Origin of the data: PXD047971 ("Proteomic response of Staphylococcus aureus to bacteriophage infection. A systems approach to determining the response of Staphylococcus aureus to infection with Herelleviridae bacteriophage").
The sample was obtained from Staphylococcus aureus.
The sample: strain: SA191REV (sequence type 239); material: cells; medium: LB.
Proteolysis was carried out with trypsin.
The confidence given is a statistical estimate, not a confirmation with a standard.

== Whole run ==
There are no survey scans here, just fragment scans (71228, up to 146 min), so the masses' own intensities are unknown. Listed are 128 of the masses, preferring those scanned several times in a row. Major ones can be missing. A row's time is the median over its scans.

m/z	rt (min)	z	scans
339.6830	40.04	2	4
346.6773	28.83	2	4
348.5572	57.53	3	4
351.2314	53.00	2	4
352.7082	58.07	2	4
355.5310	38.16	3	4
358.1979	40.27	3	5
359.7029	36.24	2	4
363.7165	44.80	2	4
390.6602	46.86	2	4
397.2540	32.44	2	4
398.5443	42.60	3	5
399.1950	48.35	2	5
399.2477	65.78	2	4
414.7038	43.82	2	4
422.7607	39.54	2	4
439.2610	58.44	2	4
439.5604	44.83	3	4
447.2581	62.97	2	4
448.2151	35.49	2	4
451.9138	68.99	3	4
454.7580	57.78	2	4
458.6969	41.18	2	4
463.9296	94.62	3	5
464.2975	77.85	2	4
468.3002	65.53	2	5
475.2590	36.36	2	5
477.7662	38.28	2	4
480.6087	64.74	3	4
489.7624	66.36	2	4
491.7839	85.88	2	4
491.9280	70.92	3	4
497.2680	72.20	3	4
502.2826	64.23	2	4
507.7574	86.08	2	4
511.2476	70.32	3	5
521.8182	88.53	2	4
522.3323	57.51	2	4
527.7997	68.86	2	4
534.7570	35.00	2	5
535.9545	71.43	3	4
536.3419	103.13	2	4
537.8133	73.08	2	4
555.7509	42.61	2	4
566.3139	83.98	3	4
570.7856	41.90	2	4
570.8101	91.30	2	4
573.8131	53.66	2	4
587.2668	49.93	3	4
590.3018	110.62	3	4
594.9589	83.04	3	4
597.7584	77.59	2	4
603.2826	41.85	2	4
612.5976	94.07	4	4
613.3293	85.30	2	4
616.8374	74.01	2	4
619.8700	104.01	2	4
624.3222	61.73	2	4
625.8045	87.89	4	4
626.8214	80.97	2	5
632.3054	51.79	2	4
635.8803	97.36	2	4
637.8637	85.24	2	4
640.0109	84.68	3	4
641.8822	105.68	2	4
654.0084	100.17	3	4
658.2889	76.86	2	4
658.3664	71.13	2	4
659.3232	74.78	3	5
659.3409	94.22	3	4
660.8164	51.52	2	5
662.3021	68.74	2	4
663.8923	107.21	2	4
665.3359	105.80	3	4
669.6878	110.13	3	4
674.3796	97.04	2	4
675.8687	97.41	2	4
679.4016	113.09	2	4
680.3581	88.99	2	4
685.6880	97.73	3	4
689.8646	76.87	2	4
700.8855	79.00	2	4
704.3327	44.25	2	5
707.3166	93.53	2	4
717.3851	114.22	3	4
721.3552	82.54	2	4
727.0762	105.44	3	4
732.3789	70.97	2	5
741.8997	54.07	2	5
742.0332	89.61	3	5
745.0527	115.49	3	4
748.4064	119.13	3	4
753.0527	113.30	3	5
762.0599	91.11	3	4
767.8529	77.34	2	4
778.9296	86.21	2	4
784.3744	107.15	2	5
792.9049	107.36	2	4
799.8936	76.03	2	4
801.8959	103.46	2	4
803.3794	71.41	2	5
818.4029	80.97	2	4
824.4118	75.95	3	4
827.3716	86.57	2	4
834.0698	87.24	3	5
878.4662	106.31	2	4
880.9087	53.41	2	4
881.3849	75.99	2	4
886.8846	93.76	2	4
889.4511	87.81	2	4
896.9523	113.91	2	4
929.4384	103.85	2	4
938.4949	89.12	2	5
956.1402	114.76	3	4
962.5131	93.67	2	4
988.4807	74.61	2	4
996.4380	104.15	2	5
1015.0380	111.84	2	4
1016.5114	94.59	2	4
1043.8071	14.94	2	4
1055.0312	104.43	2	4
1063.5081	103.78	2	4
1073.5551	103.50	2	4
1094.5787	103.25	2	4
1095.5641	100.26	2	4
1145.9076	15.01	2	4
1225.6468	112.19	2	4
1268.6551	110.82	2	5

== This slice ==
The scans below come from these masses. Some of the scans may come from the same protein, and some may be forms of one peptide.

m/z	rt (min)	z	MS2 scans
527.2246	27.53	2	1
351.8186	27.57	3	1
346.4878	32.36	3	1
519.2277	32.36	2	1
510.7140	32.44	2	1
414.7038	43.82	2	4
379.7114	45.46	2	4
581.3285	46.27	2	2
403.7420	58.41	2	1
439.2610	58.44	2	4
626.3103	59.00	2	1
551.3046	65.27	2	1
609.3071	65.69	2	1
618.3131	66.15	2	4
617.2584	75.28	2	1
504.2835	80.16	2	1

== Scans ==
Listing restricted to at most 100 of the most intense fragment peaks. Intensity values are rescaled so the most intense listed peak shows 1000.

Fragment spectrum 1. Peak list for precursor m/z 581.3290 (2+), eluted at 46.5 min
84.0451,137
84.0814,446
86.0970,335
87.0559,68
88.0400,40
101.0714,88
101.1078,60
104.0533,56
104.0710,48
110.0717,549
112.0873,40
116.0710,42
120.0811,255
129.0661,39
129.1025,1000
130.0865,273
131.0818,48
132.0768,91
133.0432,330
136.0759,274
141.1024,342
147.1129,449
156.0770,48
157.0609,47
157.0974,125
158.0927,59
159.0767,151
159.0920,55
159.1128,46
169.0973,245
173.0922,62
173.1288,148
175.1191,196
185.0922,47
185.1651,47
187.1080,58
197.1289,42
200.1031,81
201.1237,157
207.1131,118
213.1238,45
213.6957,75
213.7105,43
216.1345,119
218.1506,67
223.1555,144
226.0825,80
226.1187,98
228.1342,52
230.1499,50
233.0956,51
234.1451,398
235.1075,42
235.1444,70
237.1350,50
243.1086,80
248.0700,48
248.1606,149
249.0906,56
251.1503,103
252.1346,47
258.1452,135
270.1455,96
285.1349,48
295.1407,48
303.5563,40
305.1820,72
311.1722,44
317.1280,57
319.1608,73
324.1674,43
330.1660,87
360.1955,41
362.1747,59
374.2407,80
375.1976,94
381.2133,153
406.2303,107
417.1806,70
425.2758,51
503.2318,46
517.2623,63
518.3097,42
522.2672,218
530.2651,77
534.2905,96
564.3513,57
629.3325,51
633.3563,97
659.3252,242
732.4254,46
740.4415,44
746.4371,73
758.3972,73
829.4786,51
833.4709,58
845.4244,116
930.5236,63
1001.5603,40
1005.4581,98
Shortlist:
- TGVATASTVGVAK - 90%
Source protein: Lysostaphin resistance protein A (lyrA, Q99RT8)
Fragment matches: 147.1129 is y1+ +K, 218.1506 is y2+ +A, 374.2407 is y4+ +GV, 732.4254 is y8+, 833.4709 is y9+ +T, 159.0767 is b2+ +TG, 258.1452 is b3+ +V, 129.1025 is y1-H2O+, 130.0865 is y1-NH3+, 201.1237 is y2-NH3+, 311.1722 is b4-H2O+, 131.0818 is a2+, 230.1499 is a3+, 84.0814 is Imm-K-NH3, 101.1078 is Imm-K

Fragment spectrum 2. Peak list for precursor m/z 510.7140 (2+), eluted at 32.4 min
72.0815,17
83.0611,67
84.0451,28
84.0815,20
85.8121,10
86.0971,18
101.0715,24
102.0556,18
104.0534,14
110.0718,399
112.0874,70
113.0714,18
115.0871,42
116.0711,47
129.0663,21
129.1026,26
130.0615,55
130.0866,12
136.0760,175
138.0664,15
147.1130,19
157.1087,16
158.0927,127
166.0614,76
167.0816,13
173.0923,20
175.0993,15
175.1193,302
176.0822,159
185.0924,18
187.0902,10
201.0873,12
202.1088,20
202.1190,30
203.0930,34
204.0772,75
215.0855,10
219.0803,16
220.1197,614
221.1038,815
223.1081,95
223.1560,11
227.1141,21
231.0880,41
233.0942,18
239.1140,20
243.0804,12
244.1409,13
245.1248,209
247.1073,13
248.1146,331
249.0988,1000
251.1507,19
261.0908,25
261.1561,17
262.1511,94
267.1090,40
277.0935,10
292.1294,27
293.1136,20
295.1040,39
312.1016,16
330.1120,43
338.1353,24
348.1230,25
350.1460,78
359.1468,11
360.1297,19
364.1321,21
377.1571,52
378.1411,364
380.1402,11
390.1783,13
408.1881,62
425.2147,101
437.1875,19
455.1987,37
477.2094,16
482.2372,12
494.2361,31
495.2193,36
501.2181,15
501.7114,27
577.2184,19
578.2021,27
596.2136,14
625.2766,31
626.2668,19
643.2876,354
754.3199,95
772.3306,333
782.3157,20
Shortlist:
- [-17.0265]-QHEMSYSR - 99%
Source protein: Large ribosomal subunit protein bL20 (rplT, P66107)
Fragment matches: 175.1193 is y1+ +R, 262.1511 is y2+ +S, 425.2147 is y3+ +Y, 643.2876 is y5+ +MS, 772.3306 is y6+ +E, 455.1987 is y7++ +H, 249.0988 is b2+ +[-17.0265]-QH, 378.1411 is b3+ +E, 596.2136 is b5+ +MS, 380.1402 is b6++ +Y, 157.1087 is y1-H2O+, 158.0927 is y1-NH3+, 244.1409 is y2-H2O+, 245.1248 is y2-NH3+, 408.1881 is y3-NH3+, 494.2361 is y4-H2O+, 495.2193 is y4-NH3+, 248.1146 is y4-NH3++, 625.2766 is y5-H2O+, 626.2668 is y5-NH3+, 754.3199 is y6-H2O+, 231.0880 is b2-H2O+, 360.1297 is b3-H2O+, 578.2021 is b5-H2O+, 84.0451 is a1+, 221.1038 is a2+, 350.1460 is a3+, 501.7114 is p-H2O++, 219.0803 is MS internal, 233.0942 is EM-CO internal, 239.1140 is HE-CO internal, 243.0804 is EM-H2O internal, 261.0908 is EM internal, 267.1090 is HE internal, 330.1120 is EMS-H2O internal, 338.1353 is SYS internal, 348.1230 is EMS internal, 101.0715 is Imm-Q, 102.0556 is Imm-E, 104.0534 is Imm-M, 110.0718 is Imm-H, 112.0874 is Imm-R-NH3, 136.0760 is Imm-Y

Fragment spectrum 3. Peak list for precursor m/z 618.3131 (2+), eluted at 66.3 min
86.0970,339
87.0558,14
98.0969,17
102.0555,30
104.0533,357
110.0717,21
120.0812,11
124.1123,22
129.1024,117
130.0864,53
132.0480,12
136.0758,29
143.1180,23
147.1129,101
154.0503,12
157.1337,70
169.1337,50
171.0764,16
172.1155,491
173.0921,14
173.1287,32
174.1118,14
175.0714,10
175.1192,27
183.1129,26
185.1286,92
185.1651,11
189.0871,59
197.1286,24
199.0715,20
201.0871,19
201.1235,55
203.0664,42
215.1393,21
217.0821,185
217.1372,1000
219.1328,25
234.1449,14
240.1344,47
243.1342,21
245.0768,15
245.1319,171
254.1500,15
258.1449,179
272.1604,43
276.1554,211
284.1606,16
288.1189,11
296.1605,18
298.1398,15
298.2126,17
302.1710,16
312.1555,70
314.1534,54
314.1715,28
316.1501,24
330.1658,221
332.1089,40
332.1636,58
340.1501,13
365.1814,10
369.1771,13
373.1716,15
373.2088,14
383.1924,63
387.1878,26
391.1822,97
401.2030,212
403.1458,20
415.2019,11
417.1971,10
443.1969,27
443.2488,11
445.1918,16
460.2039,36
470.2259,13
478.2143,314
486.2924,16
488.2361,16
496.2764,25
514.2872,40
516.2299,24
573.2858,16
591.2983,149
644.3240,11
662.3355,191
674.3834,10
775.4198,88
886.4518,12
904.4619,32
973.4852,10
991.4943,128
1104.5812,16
Shortlist:
- MLSEIAISDEK - 99%
Source protein: Large ribosomal subunit protein bL20 (rplT, P66107)
Fragment matches: 147.1129 is y1+ +K, 276.1554 is y2+ +E, 391.1822 is y3+ +D, 478.2143 is y4+ +S, 591.2983 is y5+ +I, 662.3355 is y6+ +A, 775.4198 is y7+ +I, 904.4619 is y8+ +E, 991.4943 is y9+ +S, 1104.5812 is y10+ +L, 245.1319 is b2+ +ML, 332.1636 is b3+ +S, 129.1024 is y1-H2O+, 130.0864 is y1-NH3+, 258.1449 is y2-H2O+, 373.1716 is y3-H2O+, 460.2039 is y4-H2O+, 573.2858 is y5-H2O+, 644.3240 is y6-H2O+, 886.4518 is y8-H2O+, 973.4852 is y9-H2O+, 314.1534 is b3-H2O+, 443.1969 is b4-H2O+, 217.1372 is a2+, 157.1337 is IA-CO internal, 173.1287 is LS-CO internal, 175.0714 is SD-CO internal, 183.1129 is LS-H2O internal, 185.1286 is IA internal, 189.0871 is SE-CO internal, 199.0715 is SE-H2O internal, 201.1235 is LS internal, 203.0664 is SD internal, 215.1393 is EI-CO internal, 217.0821 is SE internal, 243.1342 is EI internal, 245.0768 is DE internal, 254.1500 is AIS-H2O internal, 272.1604 is AIS internal, 296.1605 is EIA-H2O internal, 298.1398 is ISD-H2O internal, 298.2126 is IAI internal, 312.1555 is LSE-H2O internal, 314.1715 is EIA internal, 316.1501 is ISD internal, 330.1658 is LSE internal, 332.1089 is SDE internal, 387.1878 is AISD internal, 401.2030 is SEIA internal, 443.2488 is LSEI internal, 445.1918 is ISDE internal, 86.0970 is Imm-L/I, 102.0555 is Imm-E, 104.0533 is Imm-M

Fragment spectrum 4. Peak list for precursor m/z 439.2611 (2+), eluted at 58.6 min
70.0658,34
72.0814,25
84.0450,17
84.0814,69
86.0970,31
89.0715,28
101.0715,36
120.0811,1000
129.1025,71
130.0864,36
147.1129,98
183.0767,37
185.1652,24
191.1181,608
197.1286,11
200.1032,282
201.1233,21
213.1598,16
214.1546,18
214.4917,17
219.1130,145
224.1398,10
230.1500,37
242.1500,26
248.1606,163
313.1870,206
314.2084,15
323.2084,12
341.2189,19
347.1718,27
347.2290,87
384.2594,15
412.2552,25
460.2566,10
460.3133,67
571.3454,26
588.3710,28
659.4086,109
Shortlist:
- AFAQLVTK - 99%
Source protein: Large ribosomal subunit protein bL20 (rplT, P66107)
Fragment matches: 147.1129 is y1+ +K, 248.1606 is y2+ +T, 347.2290 is y3+ +V, 460.3133 is y4+ +L, 588.3710 is y5+ +Q, 659.4086 is y6+ +A, 219.1130 is b2+ +AF, 129.1025 is y1-H2O+, 130.0864 is y1-NH3+, 230.1500 is y2-H2O+, 571.3454 is y5-NH3+, 191.1181 is a2+, 185.1652 is LV-CO internal, 200.1032 is AQ internal, 201.1233 is VT internal, 213.1598 is LV internal, 214.1546 is QL-CO internal, 242.1500 is QL internal, 313.1870 is AQL internal, 314.2084 is LVT internal, 341.2189 is QLV internal, 347.1718 is FAQ internal, 412.2552 is AQLV internal, 460.2566 is FAQL internal, 72.0814 is Imm-V, 84.0450 is Imm-Q-NH3, 84.0814 is Imm-K-NH3, 86.0970 is Imm-L/I, 101.0715 is Imm-Q, 120.0811 is Imm-F

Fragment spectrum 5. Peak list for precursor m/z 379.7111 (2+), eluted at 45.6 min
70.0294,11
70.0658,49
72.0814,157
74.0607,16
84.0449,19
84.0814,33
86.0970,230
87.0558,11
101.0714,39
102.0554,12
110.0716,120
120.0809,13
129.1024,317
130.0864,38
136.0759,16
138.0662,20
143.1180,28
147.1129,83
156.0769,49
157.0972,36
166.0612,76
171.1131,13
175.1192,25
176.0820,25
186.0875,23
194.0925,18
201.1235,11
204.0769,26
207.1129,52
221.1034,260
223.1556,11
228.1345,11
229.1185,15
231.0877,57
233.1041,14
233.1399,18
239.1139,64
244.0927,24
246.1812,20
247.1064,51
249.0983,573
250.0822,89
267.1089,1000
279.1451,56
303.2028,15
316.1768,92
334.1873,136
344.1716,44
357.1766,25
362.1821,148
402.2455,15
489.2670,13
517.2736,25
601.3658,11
Shortlist:
- AGIDINR - 90%
Source protein: Large ribosomal subunit protein bL20 (rplT, P66107)
Fragment matches: 175.1192 is y1+ +R, 402.2455 is y3+ +IN, 517.2736 is y4+ +D, 357.1766 is b4+, 101.0714 is a2+, 86.0970 is Imm-L/I, 87.0558 is Imm-N

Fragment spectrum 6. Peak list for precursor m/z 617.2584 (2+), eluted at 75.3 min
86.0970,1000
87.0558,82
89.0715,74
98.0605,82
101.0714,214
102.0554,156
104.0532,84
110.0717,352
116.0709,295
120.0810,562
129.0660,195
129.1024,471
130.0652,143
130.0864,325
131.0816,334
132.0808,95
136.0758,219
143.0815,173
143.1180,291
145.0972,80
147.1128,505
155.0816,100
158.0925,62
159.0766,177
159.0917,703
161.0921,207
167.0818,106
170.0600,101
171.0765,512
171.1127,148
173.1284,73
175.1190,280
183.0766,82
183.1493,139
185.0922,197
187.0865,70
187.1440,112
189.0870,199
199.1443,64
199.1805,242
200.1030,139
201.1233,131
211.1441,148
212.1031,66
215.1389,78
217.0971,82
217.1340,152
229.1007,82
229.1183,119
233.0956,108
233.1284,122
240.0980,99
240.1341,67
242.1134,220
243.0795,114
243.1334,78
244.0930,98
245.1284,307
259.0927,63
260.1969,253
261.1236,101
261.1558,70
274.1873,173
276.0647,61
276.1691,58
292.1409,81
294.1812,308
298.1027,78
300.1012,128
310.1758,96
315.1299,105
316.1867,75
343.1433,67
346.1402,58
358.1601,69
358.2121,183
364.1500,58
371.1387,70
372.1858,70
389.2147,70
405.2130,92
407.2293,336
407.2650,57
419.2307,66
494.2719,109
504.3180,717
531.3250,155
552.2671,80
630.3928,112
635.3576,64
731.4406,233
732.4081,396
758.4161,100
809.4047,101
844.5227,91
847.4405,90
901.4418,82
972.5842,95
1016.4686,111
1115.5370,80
Shortlist: none found

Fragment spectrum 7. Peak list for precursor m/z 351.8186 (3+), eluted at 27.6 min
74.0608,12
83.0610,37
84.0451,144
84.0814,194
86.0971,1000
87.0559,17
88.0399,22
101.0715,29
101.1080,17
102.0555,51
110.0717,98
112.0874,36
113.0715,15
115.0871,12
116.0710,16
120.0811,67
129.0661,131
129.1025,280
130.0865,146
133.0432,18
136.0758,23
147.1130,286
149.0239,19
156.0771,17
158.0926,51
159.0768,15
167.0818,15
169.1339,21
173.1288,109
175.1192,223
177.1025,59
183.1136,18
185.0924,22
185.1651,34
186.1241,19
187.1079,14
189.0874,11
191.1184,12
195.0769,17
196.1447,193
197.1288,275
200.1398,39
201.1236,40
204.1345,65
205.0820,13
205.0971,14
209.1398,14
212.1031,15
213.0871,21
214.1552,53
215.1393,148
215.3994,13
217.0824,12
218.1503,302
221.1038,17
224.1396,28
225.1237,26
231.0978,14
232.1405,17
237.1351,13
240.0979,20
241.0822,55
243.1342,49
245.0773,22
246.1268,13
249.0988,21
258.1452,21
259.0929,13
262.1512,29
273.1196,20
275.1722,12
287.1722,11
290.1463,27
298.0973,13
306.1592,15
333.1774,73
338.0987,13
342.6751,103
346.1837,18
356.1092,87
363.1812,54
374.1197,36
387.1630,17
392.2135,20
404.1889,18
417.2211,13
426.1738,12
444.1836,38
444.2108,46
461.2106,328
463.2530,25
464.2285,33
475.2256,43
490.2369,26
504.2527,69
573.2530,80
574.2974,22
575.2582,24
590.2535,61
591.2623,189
Shortlist:
- QHEM[+15.9949]SYSR - 40%
Source protein: Large ribosomal subunit protein bL20 (rplT, P66107), if the peptide is right
Fragment matches: 175.1192 is y1+ +R, 262.1512 is y2+ +S, 158.0926 is y1-NH3+, 249.0988 is b2-NH3+, 101.0715 is a1+, 84.0451 is Imm-E-H2O, 102.0555 is Imm-E, 110.0717 is Imm-H, 112.0874 is Imm-R-NH3, 136.0758 is Imm-Y

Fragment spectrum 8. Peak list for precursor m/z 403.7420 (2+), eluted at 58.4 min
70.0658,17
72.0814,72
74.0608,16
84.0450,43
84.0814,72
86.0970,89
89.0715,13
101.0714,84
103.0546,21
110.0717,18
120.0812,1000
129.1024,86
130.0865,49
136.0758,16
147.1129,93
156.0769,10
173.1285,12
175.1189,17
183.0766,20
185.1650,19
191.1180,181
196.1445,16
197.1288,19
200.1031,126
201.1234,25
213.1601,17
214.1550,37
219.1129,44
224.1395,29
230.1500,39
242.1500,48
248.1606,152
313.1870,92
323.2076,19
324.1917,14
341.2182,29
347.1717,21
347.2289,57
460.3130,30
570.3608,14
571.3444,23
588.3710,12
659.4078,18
Relative to scan 4, this peptide measures about 71.04 Da lighter. Recurring here: that scan's y1+, y2+, y3+, y4+, y5+ and y6+.
Shortlist:
- FAQLVTK - 99%
Source protein: Large ribosomal subunit protein bL20 (rplT, P66107)
Fragment matches: 147.1129 is y1+ +K, 248.1606 is y2+ +T, 347.2289 is y3+ +V, 460.3130 is y4+ +L, 588.3710 is y5+ +Q, 659.4078 is y6+ +A, 219.1129 is b2+ +FA, 347.1717 is b3+ +Q, 129.1024 is y1-H2O+, 130.0865 is y1-NH3+, 230.1500 is y2-H2O+, 570.3608 is y5-H2O+, 571.3444 is y5-NH3+, 191.1180 is a2+, 173.1285 is VT-CO internal, 185.1650 is LV-CO internal, 200.1031 is AQ internal, 201.1234 is VT internal, 213.1601 is LV internal, 214.1550 is QL-CO internal, 242.1500 is QL internal, 313.1870 is AQL internal, 341.2182 is QLV internal, 72.0814 is Imm-V, 74.0608 is Imm-T, 84.0450 is Imm-Q-NH3, 84.0814 is Imm-K-NH3, 86.0970 is Imm-L/I, 101.0714 is Imm-Q, 120.0812 is Imm-F

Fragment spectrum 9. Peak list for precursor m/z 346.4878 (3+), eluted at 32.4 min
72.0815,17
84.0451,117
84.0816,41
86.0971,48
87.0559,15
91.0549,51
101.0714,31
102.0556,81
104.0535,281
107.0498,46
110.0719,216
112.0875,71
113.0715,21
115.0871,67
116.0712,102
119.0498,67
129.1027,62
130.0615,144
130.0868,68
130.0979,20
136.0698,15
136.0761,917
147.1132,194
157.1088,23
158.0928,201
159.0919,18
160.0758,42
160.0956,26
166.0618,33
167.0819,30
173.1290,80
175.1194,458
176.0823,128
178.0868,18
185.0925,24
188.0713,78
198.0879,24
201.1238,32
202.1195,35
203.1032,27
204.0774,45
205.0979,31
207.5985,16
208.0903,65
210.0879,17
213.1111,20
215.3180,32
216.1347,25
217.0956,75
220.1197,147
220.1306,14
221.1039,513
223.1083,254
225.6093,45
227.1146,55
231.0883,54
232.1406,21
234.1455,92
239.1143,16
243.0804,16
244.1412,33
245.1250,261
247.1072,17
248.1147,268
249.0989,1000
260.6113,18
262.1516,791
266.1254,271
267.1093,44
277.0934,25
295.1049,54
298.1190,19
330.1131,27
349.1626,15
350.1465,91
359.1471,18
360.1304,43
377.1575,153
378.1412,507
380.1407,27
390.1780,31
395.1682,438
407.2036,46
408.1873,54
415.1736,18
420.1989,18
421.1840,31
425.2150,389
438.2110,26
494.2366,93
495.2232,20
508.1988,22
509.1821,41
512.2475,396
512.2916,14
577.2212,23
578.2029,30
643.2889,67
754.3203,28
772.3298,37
Relative to scan 2, the neutral mass is about 17.03 Da heavier. Shared peaks include that scan's y1+, y2+, y3+, y5+ and y6+. Shifted by that mass: that scan's b2+ to 266.1254, b3+ to 395.1682.
Shortlist:
- QHEMSYSR - 99%
Source protein: Large ribosomal subunit protein bL20 (rplT, P66107)
Fragment matches: 175.1194 is y1+ +R, 262.1516 is y2+ +S, 425.2150 is y3+ +Y, 213.1111 is y3++, 512.2475 is y4+ +S, 643.2889 is y5+ +M, 772.3298 is y6+ +E, 266.1254 is b2+ +QH, 395.1682 is b3+ +E, 198.0879 is b3++, 157.1088 is y1-H2O+, 158.0928 is y1-NH3+, 244.1412 is y2-H2O+, 245.1250 is y2-NH3+, 407.2036 is y3-H2O+, 408.1873 is y3-NH3+, 494.2366 is y4-H2O+, 495.2232 is y4-NH3+, 754.3203 is y6-H2O+, 248.1147 is b2-H2O+, 249.0989 is b2-NH3+, 377.1575 is b3-H2O+, 378.1412 is b3-NH3+, 508.1988 is b4-H2O+, 509.1821 is b4-NH3+, 298.1190 is b5-H2O++, 380.1407 is b6-NH3++, 101.0714 is a1+, 239.1143 is HE-CO internal, 267.1093 is HE internal, 84.0451 is Imm-E-H2O, 102.0556 is Imm-E, 104.0535 is Imm-M, 110.0719 is Imm-H, 112.0875 is Imm-R-NH3, 136.0761 is Imm-Y

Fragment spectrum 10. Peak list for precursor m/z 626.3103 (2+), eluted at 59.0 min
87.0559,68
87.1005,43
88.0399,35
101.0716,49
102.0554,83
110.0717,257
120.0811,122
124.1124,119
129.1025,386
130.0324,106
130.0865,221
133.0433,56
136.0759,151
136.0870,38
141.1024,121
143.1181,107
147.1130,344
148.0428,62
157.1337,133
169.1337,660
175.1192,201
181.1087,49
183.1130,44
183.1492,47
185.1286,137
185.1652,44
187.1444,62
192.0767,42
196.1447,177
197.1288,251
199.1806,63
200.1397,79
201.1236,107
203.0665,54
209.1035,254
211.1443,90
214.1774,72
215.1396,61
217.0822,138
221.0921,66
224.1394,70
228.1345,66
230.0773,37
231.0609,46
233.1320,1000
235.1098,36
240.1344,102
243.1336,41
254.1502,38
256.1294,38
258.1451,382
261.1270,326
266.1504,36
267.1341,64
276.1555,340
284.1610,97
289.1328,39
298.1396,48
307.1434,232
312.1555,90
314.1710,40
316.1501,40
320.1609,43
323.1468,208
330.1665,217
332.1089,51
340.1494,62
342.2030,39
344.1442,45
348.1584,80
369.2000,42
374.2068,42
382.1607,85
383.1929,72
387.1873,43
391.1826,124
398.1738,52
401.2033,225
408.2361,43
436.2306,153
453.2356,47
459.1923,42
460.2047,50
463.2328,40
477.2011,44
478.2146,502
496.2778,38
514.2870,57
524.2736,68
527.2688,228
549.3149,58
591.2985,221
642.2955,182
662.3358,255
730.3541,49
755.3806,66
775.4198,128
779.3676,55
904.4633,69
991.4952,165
Relative to scan 3, the neutral mass is about 15.99 Da heavier. Recurring here: that scan's y2+, y3+, y4+, y5+, y6+, y7+, y8+ and y9+. Shifted by that mass: that scan's b2+ to 261.1270, b3+ to 348.1584.
Shortlist:
- M[+15.9949]LSEIAISDEK - 99%
Source protein: Large ribosomal subunit protein bL20 (rplT, P66107)
Fragment matches: 147.1130 is y1+ +K, 276.1555 is y2+ +E, 391.1826 is y3+ +D, 478.2146 is y4+ +S, 591.2985 is y5+ +I, 662.3358 is y6+ +A, 775.4198 is y7+ +I, 904.4633 is y8+ +E, 991.4952 is y9+ +S, 261.1270 is b2+ +M[+15.9949]L, 348.1584 is b3+ +S, 477.2011 is b4+ +E, 129.1025 is y1-H2O+, 130.0865 is y1-NH3+, 258.1451 is y2-H2O+, 460.2047 is y4-H2O+, 197.1288 is b2-CH4SO+, 284.1610 is b3-CH4SO+, 459.1923 is b4-H2O+, 233.1320 is a2+, 320.1609 is a3+, 298.1396 is ISD-H2O internal, 312.1555 is LSE-H2O internal, 314.1710 is EIA internal, 316.1501 is ISD internal, 330.1665 is LSE internal, 332.1089 is SDE internal, 387.1873 is AISD internal, 401.2033 is SEIA internal, 88.0399 is Imm-D, 102.0554 is Imm-E

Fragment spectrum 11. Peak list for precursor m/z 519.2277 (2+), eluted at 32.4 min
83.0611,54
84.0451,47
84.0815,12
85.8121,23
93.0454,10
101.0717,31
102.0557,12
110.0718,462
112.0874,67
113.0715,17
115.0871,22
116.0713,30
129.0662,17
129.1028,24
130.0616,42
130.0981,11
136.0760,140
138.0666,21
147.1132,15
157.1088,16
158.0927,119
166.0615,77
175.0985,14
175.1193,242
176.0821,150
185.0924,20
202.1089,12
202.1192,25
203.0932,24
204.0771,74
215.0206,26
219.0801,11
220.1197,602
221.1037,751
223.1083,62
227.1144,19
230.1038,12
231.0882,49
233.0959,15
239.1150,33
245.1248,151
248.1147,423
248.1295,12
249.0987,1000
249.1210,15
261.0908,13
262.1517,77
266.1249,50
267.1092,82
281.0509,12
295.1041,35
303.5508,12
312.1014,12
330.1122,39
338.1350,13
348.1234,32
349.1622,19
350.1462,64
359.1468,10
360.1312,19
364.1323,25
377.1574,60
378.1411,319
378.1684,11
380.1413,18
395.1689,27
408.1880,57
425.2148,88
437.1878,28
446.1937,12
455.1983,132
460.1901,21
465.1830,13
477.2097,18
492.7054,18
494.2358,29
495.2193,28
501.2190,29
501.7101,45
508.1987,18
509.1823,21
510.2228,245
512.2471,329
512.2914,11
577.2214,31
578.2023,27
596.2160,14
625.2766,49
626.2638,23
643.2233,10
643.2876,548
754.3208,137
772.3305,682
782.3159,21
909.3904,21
Same neutral mass as scan 9, in a different charge state and at about the same time. Recurring here: scan 9's b2+, b3+, y1+, y2+, y3+, y4+, y5+ and y6+.
Shortlist:
- QHEMSYSR - 99%
Source protein: Large ribosomal subunit protein bL20 (rplT, P66107)
Fragment matches: 175.1193 is y1+ +R, 262.1517 is y2+ +S, 425.2148 is y3+ +Y, 512.2471 is y4+ +S, 643.2876 is y5+ +M, 772.3305 is y6+ +E, 909.3904 is y7+ +H, 455.1983 is y7++, 266.1249 is b2+ +QH, 395.1689 is b3+ +E, 157.1088 is y1-H2O+, 158.0927 is y1-NH3+, 245.1248 is y2-NH3+, 408.1880 is y3-NH3+, 494.2358 is y4-H2O+, 495.2193 is y4-NH3+, 625.2766 is y5-H2O+, 626.2638 is y5-NH3+, 754.3208 is y6-H2O+, 446.1937 is y7-H2O++, 248.1147 is b2-H2O+, 249.0987 is b2-NH3+, 377.1574 is b3-H2O+, 378.1411 is b3-NH3+, 508.1987 is b4-H2O+, 509.1823 is b4-NH3+, 596.2160 is b5-NH3+, 380.1413 is b6-NH3++, 101.0717 is a1+, 510.2228 is p-H2O++, 219.0801 is MS internal, 233.0959 is EM-CO internal, 239.1150 is HE-CO internal, 261.0908 is EM internal, 267.1092 is HE internal, 330.1122 is EMS-H2O internal, 338.1350 is SYS internal, 348.1234 is EMS internal, 84.0451 is Imm-E-H2O, 102.0557 is Imm-E, 110.0718 is Imm-H, 112.0874 is Imm-R-NH3, 136.0760 is Imm-Y

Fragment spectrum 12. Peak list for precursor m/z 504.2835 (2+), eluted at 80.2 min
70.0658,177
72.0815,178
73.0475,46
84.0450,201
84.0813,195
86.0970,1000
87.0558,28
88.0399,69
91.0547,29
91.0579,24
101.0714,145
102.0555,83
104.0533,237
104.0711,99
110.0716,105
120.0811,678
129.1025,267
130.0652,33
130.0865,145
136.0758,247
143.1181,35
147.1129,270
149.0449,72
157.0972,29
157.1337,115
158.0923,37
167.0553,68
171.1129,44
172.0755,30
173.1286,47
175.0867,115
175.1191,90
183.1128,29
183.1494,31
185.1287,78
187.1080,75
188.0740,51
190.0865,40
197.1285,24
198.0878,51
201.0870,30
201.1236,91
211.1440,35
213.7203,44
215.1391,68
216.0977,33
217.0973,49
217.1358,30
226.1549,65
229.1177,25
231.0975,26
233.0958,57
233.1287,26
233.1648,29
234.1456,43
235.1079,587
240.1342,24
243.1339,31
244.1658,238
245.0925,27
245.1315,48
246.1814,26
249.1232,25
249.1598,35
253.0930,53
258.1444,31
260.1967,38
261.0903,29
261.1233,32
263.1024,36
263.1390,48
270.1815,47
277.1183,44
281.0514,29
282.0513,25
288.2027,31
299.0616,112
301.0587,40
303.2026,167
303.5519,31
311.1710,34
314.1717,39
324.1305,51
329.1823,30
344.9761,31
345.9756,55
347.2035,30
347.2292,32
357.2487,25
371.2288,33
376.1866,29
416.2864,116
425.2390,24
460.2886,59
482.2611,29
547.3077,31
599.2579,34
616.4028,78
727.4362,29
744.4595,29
Shortlist:
- DFQSIIGVK at M+1 - 85%
Source protein: Lysostaphin resistance protein A (lyrA, Q99RT8)
Fragment matches: 147.1129 is y1+ +K, 246.1814 is y2+ +V, 303.2026 is y3+ +G, 416.2864 is y4+ +I, 616.4028 is y6+ +SI, 744.4595 is y7+ +Q, 263.1024 is b2+ +DF, 129.1025 is y1-H2O+, 130.0865 is y1-NH3+, 727.4362 is y7-NH3+, 245.0925 is b2-H2O+, 88.0399 is a1+, 235.1079 is a2+, 270.1815 is IGV internal, 311.1710 is QSI-H2O internal, 329.1823 is QSI internal, 371.2288 is SIIG internal, 72.0815 is Imm-V, 84.0450 is Imm-Q-NH3, 84.0813 is Imm-K-NH3, 86.0970 is Imm-L/I, 101.0714 is Imm-Q, 120.0811 is Imm-F

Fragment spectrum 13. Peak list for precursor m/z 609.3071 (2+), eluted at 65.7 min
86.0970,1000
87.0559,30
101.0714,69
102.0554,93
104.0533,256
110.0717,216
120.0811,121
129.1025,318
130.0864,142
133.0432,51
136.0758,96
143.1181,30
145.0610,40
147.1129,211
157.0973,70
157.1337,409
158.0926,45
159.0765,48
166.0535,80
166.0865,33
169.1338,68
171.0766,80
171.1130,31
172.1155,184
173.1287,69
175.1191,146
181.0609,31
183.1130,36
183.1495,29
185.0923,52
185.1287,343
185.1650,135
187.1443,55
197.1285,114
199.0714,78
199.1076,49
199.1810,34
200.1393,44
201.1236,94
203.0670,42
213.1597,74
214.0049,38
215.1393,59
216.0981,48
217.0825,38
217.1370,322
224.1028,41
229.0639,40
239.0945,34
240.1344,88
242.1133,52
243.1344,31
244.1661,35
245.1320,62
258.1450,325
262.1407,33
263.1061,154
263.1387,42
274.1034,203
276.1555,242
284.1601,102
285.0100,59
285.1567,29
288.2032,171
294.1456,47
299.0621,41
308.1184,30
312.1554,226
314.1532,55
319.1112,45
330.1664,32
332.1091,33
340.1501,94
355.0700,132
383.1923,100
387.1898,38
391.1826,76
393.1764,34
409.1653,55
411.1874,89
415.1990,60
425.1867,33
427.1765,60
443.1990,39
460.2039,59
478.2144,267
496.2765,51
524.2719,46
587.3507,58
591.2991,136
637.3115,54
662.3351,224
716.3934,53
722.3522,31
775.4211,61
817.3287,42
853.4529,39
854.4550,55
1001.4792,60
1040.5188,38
Against scan 3, the neutral mass is about 18.01 Da lighter. Shared peaks include scan 3's b2+, y1+, y2+, y3+, y4+, y5+, y6+ and y7+.
Shortlist:
- MLSE[-18.0106]IAISDEK - 50%
- MLS[-18.0106]EIAISDEK - 40%
The doubt is over which residue is modified.
Source protein: Large ribosomal subunit protein bL20 (rplT, P66107)
Fragment matches, taking the likeliest candidate: 147.1129 is y1+ +K, 276.1555 is y2+ +E, 391.1826 is y3+ +D, 478.2144 is y4+ +S, 591.2991 is y5+ +I, 662.3351 is y6+ +A, 775.4211 is y7+ +I, 245.1320 is b2+ +ML, 443.1990 is b4+ +SE[-18.0106], 129.1025 is y1-H2O+, 130.0864 is y1-NH3+, 258.1450 is y2-H2O+, 460.2039 is y4-H2O+, 314.1532 is b3-H2O+, 425.1867 is b4-H2O+, 217.1370 is a2+, 415.1990 is a4+, 294.1456 is LSE[-18.0106]-H2O internal, 312.1554 is LSE[-18.0106] internal, 332.1091 is SDE internal, 383.1923 is SE[-18.0106]IA internal, 387.1898 is AISD internal, 86.0970 is Imm-L/I, 102.0554 is Imm-E, 104.0533 is Imm-M

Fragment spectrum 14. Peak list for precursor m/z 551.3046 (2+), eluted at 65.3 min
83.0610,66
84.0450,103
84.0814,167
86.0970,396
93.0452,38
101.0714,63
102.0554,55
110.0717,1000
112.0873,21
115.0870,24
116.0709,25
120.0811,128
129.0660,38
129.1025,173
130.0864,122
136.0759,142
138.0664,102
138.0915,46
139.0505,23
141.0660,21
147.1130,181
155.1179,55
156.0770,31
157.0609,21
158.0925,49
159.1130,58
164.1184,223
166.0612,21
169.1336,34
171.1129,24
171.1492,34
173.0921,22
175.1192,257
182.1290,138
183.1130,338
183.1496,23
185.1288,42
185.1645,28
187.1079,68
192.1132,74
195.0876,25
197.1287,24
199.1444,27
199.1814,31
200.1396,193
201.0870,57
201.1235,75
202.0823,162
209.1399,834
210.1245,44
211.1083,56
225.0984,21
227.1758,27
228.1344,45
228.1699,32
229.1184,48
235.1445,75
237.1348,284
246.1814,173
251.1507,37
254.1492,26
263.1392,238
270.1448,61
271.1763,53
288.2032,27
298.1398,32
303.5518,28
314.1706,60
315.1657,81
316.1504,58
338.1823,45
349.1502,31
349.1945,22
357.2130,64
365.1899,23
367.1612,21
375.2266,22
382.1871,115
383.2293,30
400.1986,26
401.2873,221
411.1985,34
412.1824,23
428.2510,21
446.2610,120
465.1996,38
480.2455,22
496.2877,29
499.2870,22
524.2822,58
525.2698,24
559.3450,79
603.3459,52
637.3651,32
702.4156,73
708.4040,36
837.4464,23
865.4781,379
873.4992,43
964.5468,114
Shortlist:
- HVYVSDLLR - 99%
Source protein: Histidine phosphatase family protein (GO814_10525, A0A5A8VH67)
Fragment matches: 175.1192 is y1+ +R, 288.2032 is y2+ +L, 401.2873 is y3+ +L, 603.3459 is y5+ +SD, 702.4156 is y6+ +V, 865.4781 is y7+ +Y, 964.5468 is y8+ +V, 237.1348 is b2+ +HV, 400.1986 is b3+ +Y, 158.0925 is y1-NH3+, 271.1763 is y2-NH3+, 499.2870 is y4-NH3+, 382.1871 is b3-H2O+, 209.1399 is a2+, 159.1130 is VS-CO internal, 187.1079 is VS internal, 199.1814 is LL-CO internal, 201.1235 is DL-CO internal, 227.1758 is LL internal, 229.1184 is DL internal, 235.1445 is VY-CO internal, 263.1392 is VY internal, 298.1398 is SDL-H2O internal, 316.1504 is SDL internal, 465.1996 is YVSD internal, 86.0970 is Imm-L/I, 110.0717 is Imm-H, 112.0873 is Imm-R-NH3, 136.0759 is Imm-Y

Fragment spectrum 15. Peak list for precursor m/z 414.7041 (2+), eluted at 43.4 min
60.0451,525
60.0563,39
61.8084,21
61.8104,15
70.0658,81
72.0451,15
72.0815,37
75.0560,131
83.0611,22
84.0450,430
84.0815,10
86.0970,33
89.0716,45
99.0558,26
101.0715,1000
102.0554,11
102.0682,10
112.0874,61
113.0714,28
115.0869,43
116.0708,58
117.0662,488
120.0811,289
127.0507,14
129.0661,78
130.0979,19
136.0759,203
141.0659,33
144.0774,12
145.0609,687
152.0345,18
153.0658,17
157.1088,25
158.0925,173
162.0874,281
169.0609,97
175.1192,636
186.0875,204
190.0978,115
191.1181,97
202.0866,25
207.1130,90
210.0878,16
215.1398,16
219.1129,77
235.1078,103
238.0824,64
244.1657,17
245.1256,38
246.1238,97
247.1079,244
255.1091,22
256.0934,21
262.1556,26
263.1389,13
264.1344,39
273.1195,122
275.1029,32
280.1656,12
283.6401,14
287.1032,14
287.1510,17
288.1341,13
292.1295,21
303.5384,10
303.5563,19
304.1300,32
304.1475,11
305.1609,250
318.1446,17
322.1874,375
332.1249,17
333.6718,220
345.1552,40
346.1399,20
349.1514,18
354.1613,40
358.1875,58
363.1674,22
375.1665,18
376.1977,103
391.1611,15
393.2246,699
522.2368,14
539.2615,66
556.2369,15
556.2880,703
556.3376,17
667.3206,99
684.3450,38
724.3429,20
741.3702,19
Shortlist:
- SGQYAFR - 99%
Source protein: Large ribosomal subunit protein bL20 (rplT, P66107)
Fragment matches: 175.1192 is y1+ +R, 322.1874 is y2+ +F, 393.2246 is y3+ +A, 556.2880 is y4+ +Y, 684.3450 is y5+ +Q, 741.3702 is y6+ +G, 145.0609 is b2+ +SG, 273.1195 is b3+ +Q, 157.1088 is y1-H2O+, 158.0925 is y1-NH3+, 305.1609 is y2-NH3+, 376.1977 is y3-NH3+, 539.2615 is y4-NH3+, 667.3206 is y5-NH3+, 724.3429 is y6-NH3+, 127.0507 is b2-H2O+, 255.1091 is b3-H2O+, 256.0934 is b3-NH3+, 60.0451 is a1+, 117.0662 is a2+, 245.1256 is a3+, 186.0875 is GQ internal, 191.1181 is AF-CO internal, 207.1130 is YA-CO internal, 219.1129 is AF internal, 235.1078 is YA internal, 264.1344 is QY-CO internal, 292.1295 is QY internal, 349.1514 is GQY internal, 363.1674 is QYA internal, 84.0450 is Imm-Q-NH3, 101.0715 is Imm-Q, 112.0874 is Imm-R-NH3, 120.0811 is Imm-F, 136.0759 is Imm-Y

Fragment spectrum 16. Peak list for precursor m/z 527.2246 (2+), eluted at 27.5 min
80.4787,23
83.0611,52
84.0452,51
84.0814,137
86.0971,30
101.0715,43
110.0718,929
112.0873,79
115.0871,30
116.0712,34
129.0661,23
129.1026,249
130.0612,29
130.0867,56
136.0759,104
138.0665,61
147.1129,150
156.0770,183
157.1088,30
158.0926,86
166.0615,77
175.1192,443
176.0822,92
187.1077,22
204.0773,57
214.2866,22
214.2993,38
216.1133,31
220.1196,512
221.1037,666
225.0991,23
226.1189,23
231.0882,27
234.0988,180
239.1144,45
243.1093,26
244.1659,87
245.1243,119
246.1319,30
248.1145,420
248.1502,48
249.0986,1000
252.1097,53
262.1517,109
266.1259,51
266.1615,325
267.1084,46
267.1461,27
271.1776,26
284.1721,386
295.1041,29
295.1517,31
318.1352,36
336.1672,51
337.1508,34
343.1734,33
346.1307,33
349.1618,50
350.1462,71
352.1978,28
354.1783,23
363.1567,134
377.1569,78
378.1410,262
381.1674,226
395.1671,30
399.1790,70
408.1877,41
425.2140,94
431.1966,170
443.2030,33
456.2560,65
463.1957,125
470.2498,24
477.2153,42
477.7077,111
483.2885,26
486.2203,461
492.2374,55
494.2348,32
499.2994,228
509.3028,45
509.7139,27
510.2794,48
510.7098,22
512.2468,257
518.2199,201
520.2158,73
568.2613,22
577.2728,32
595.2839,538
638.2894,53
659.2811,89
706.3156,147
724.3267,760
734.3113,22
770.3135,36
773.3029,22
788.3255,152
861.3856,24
Relative to scan 9, the neutral mass is about 15.99 Da heavier. Shared peaks include that scan's b2+, b3+, y1+, y2+, y3+ and y4+. Shifted by that mass: that scan's y5+ to 659.2811, y6+ to 788.3255.
Shortlist:
- QHEM[+15.9949]SYSR - 99%
Source protein: Large ribosomal subunit protein bL20 (rplT, P66107)
Fragment matches: 175.1192 is y1+ +R, 262.1517 is y2+ +S, 425.2140 is y3+ +Y, 512.2468 is y4+ +S, 659.2811 is y5+ +M[+15.9949], 788.3255 is y6+ +E, 463.1957 is y7++ +H, 266.1259 is b2+ +QH, 395.1671 is b3+ +E, 157.1088 is y1-H2O+, 158.0926 is y1-NH3+, 245.1243 is y2-NH3+, 408.1877 is y3-NH3+, 494.2348 is y4-H2O+, 595.2839 is y5-CH4SO+, 724.3267 is y6-CH4SO+, 770.3135 is y6-H2O+, 861.3856 is y7-CH4SO+, 431.1966 is y7-CH4SO++, 248.1145 is b2-H2O+, 249.0986 is b2-NH3+, 377.1569 is b3-H2O+, 378.1410 is b3-NH3+, 101.0715 is a1+, 518.2199 is p-H2O++, 84.0452 is Imm-E-H2O, 110.0718 is Imm-H, 112.0873 is Imm-R-NH3, 136.0759 is Imm-Y

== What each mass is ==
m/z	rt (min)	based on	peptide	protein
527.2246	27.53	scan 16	QHEM[+15.9949]SYSR	rplT
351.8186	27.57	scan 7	QHEM[+15.9949]SYSR (only a guess)	rplT, if the peptide is right
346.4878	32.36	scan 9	QHEMSYSR	rplT
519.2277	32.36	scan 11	QHEMSYSR	rplT
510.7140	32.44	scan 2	[-17.0265]-QHEMSYSR	rplT
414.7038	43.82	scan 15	SGQYAFR	rplT
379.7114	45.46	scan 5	AGIDINR	rplT
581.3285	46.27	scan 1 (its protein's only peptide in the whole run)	TGVATASTVGVAK	lyrA (rests on one peptide)
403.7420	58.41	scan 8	FAQLVTK	rplT
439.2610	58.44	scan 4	AFAQLVTK	rplT
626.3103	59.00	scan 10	M[+15.9949]LSEIAISDEK	rplT
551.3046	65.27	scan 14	HVYVSDLLR	Histidine phosphatase family protein (A0A5A8VH67)
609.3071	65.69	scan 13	MLSE[-18.0106]IAISDEK (site uncertain)	rplT
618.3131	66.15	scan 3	MLSEIAISDEK	rplT
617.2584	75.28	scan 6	no label	-
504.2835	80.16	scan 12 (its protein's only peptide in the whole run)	DFQSIIGVK at M+1	lyrA (rests on one peptide)

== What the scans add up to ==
- Scans 1 and 12: 2 peptides of Lysostaphin resistance protein A (lyrA, Q99RT8). These scans cover residues 31-39 and 300-312 of its 419 residues.
- Scans 2, 3, 4, 5, 8, 9, 10, 11, 13, 15 and 16: 6 peptides of Large ribosomal subunit protein bL20 (rplT, P66107). These scans cover residues 42-48, 71-78, 86-92 and 94-112 of its 118 residues. Scan 7 may belong here too.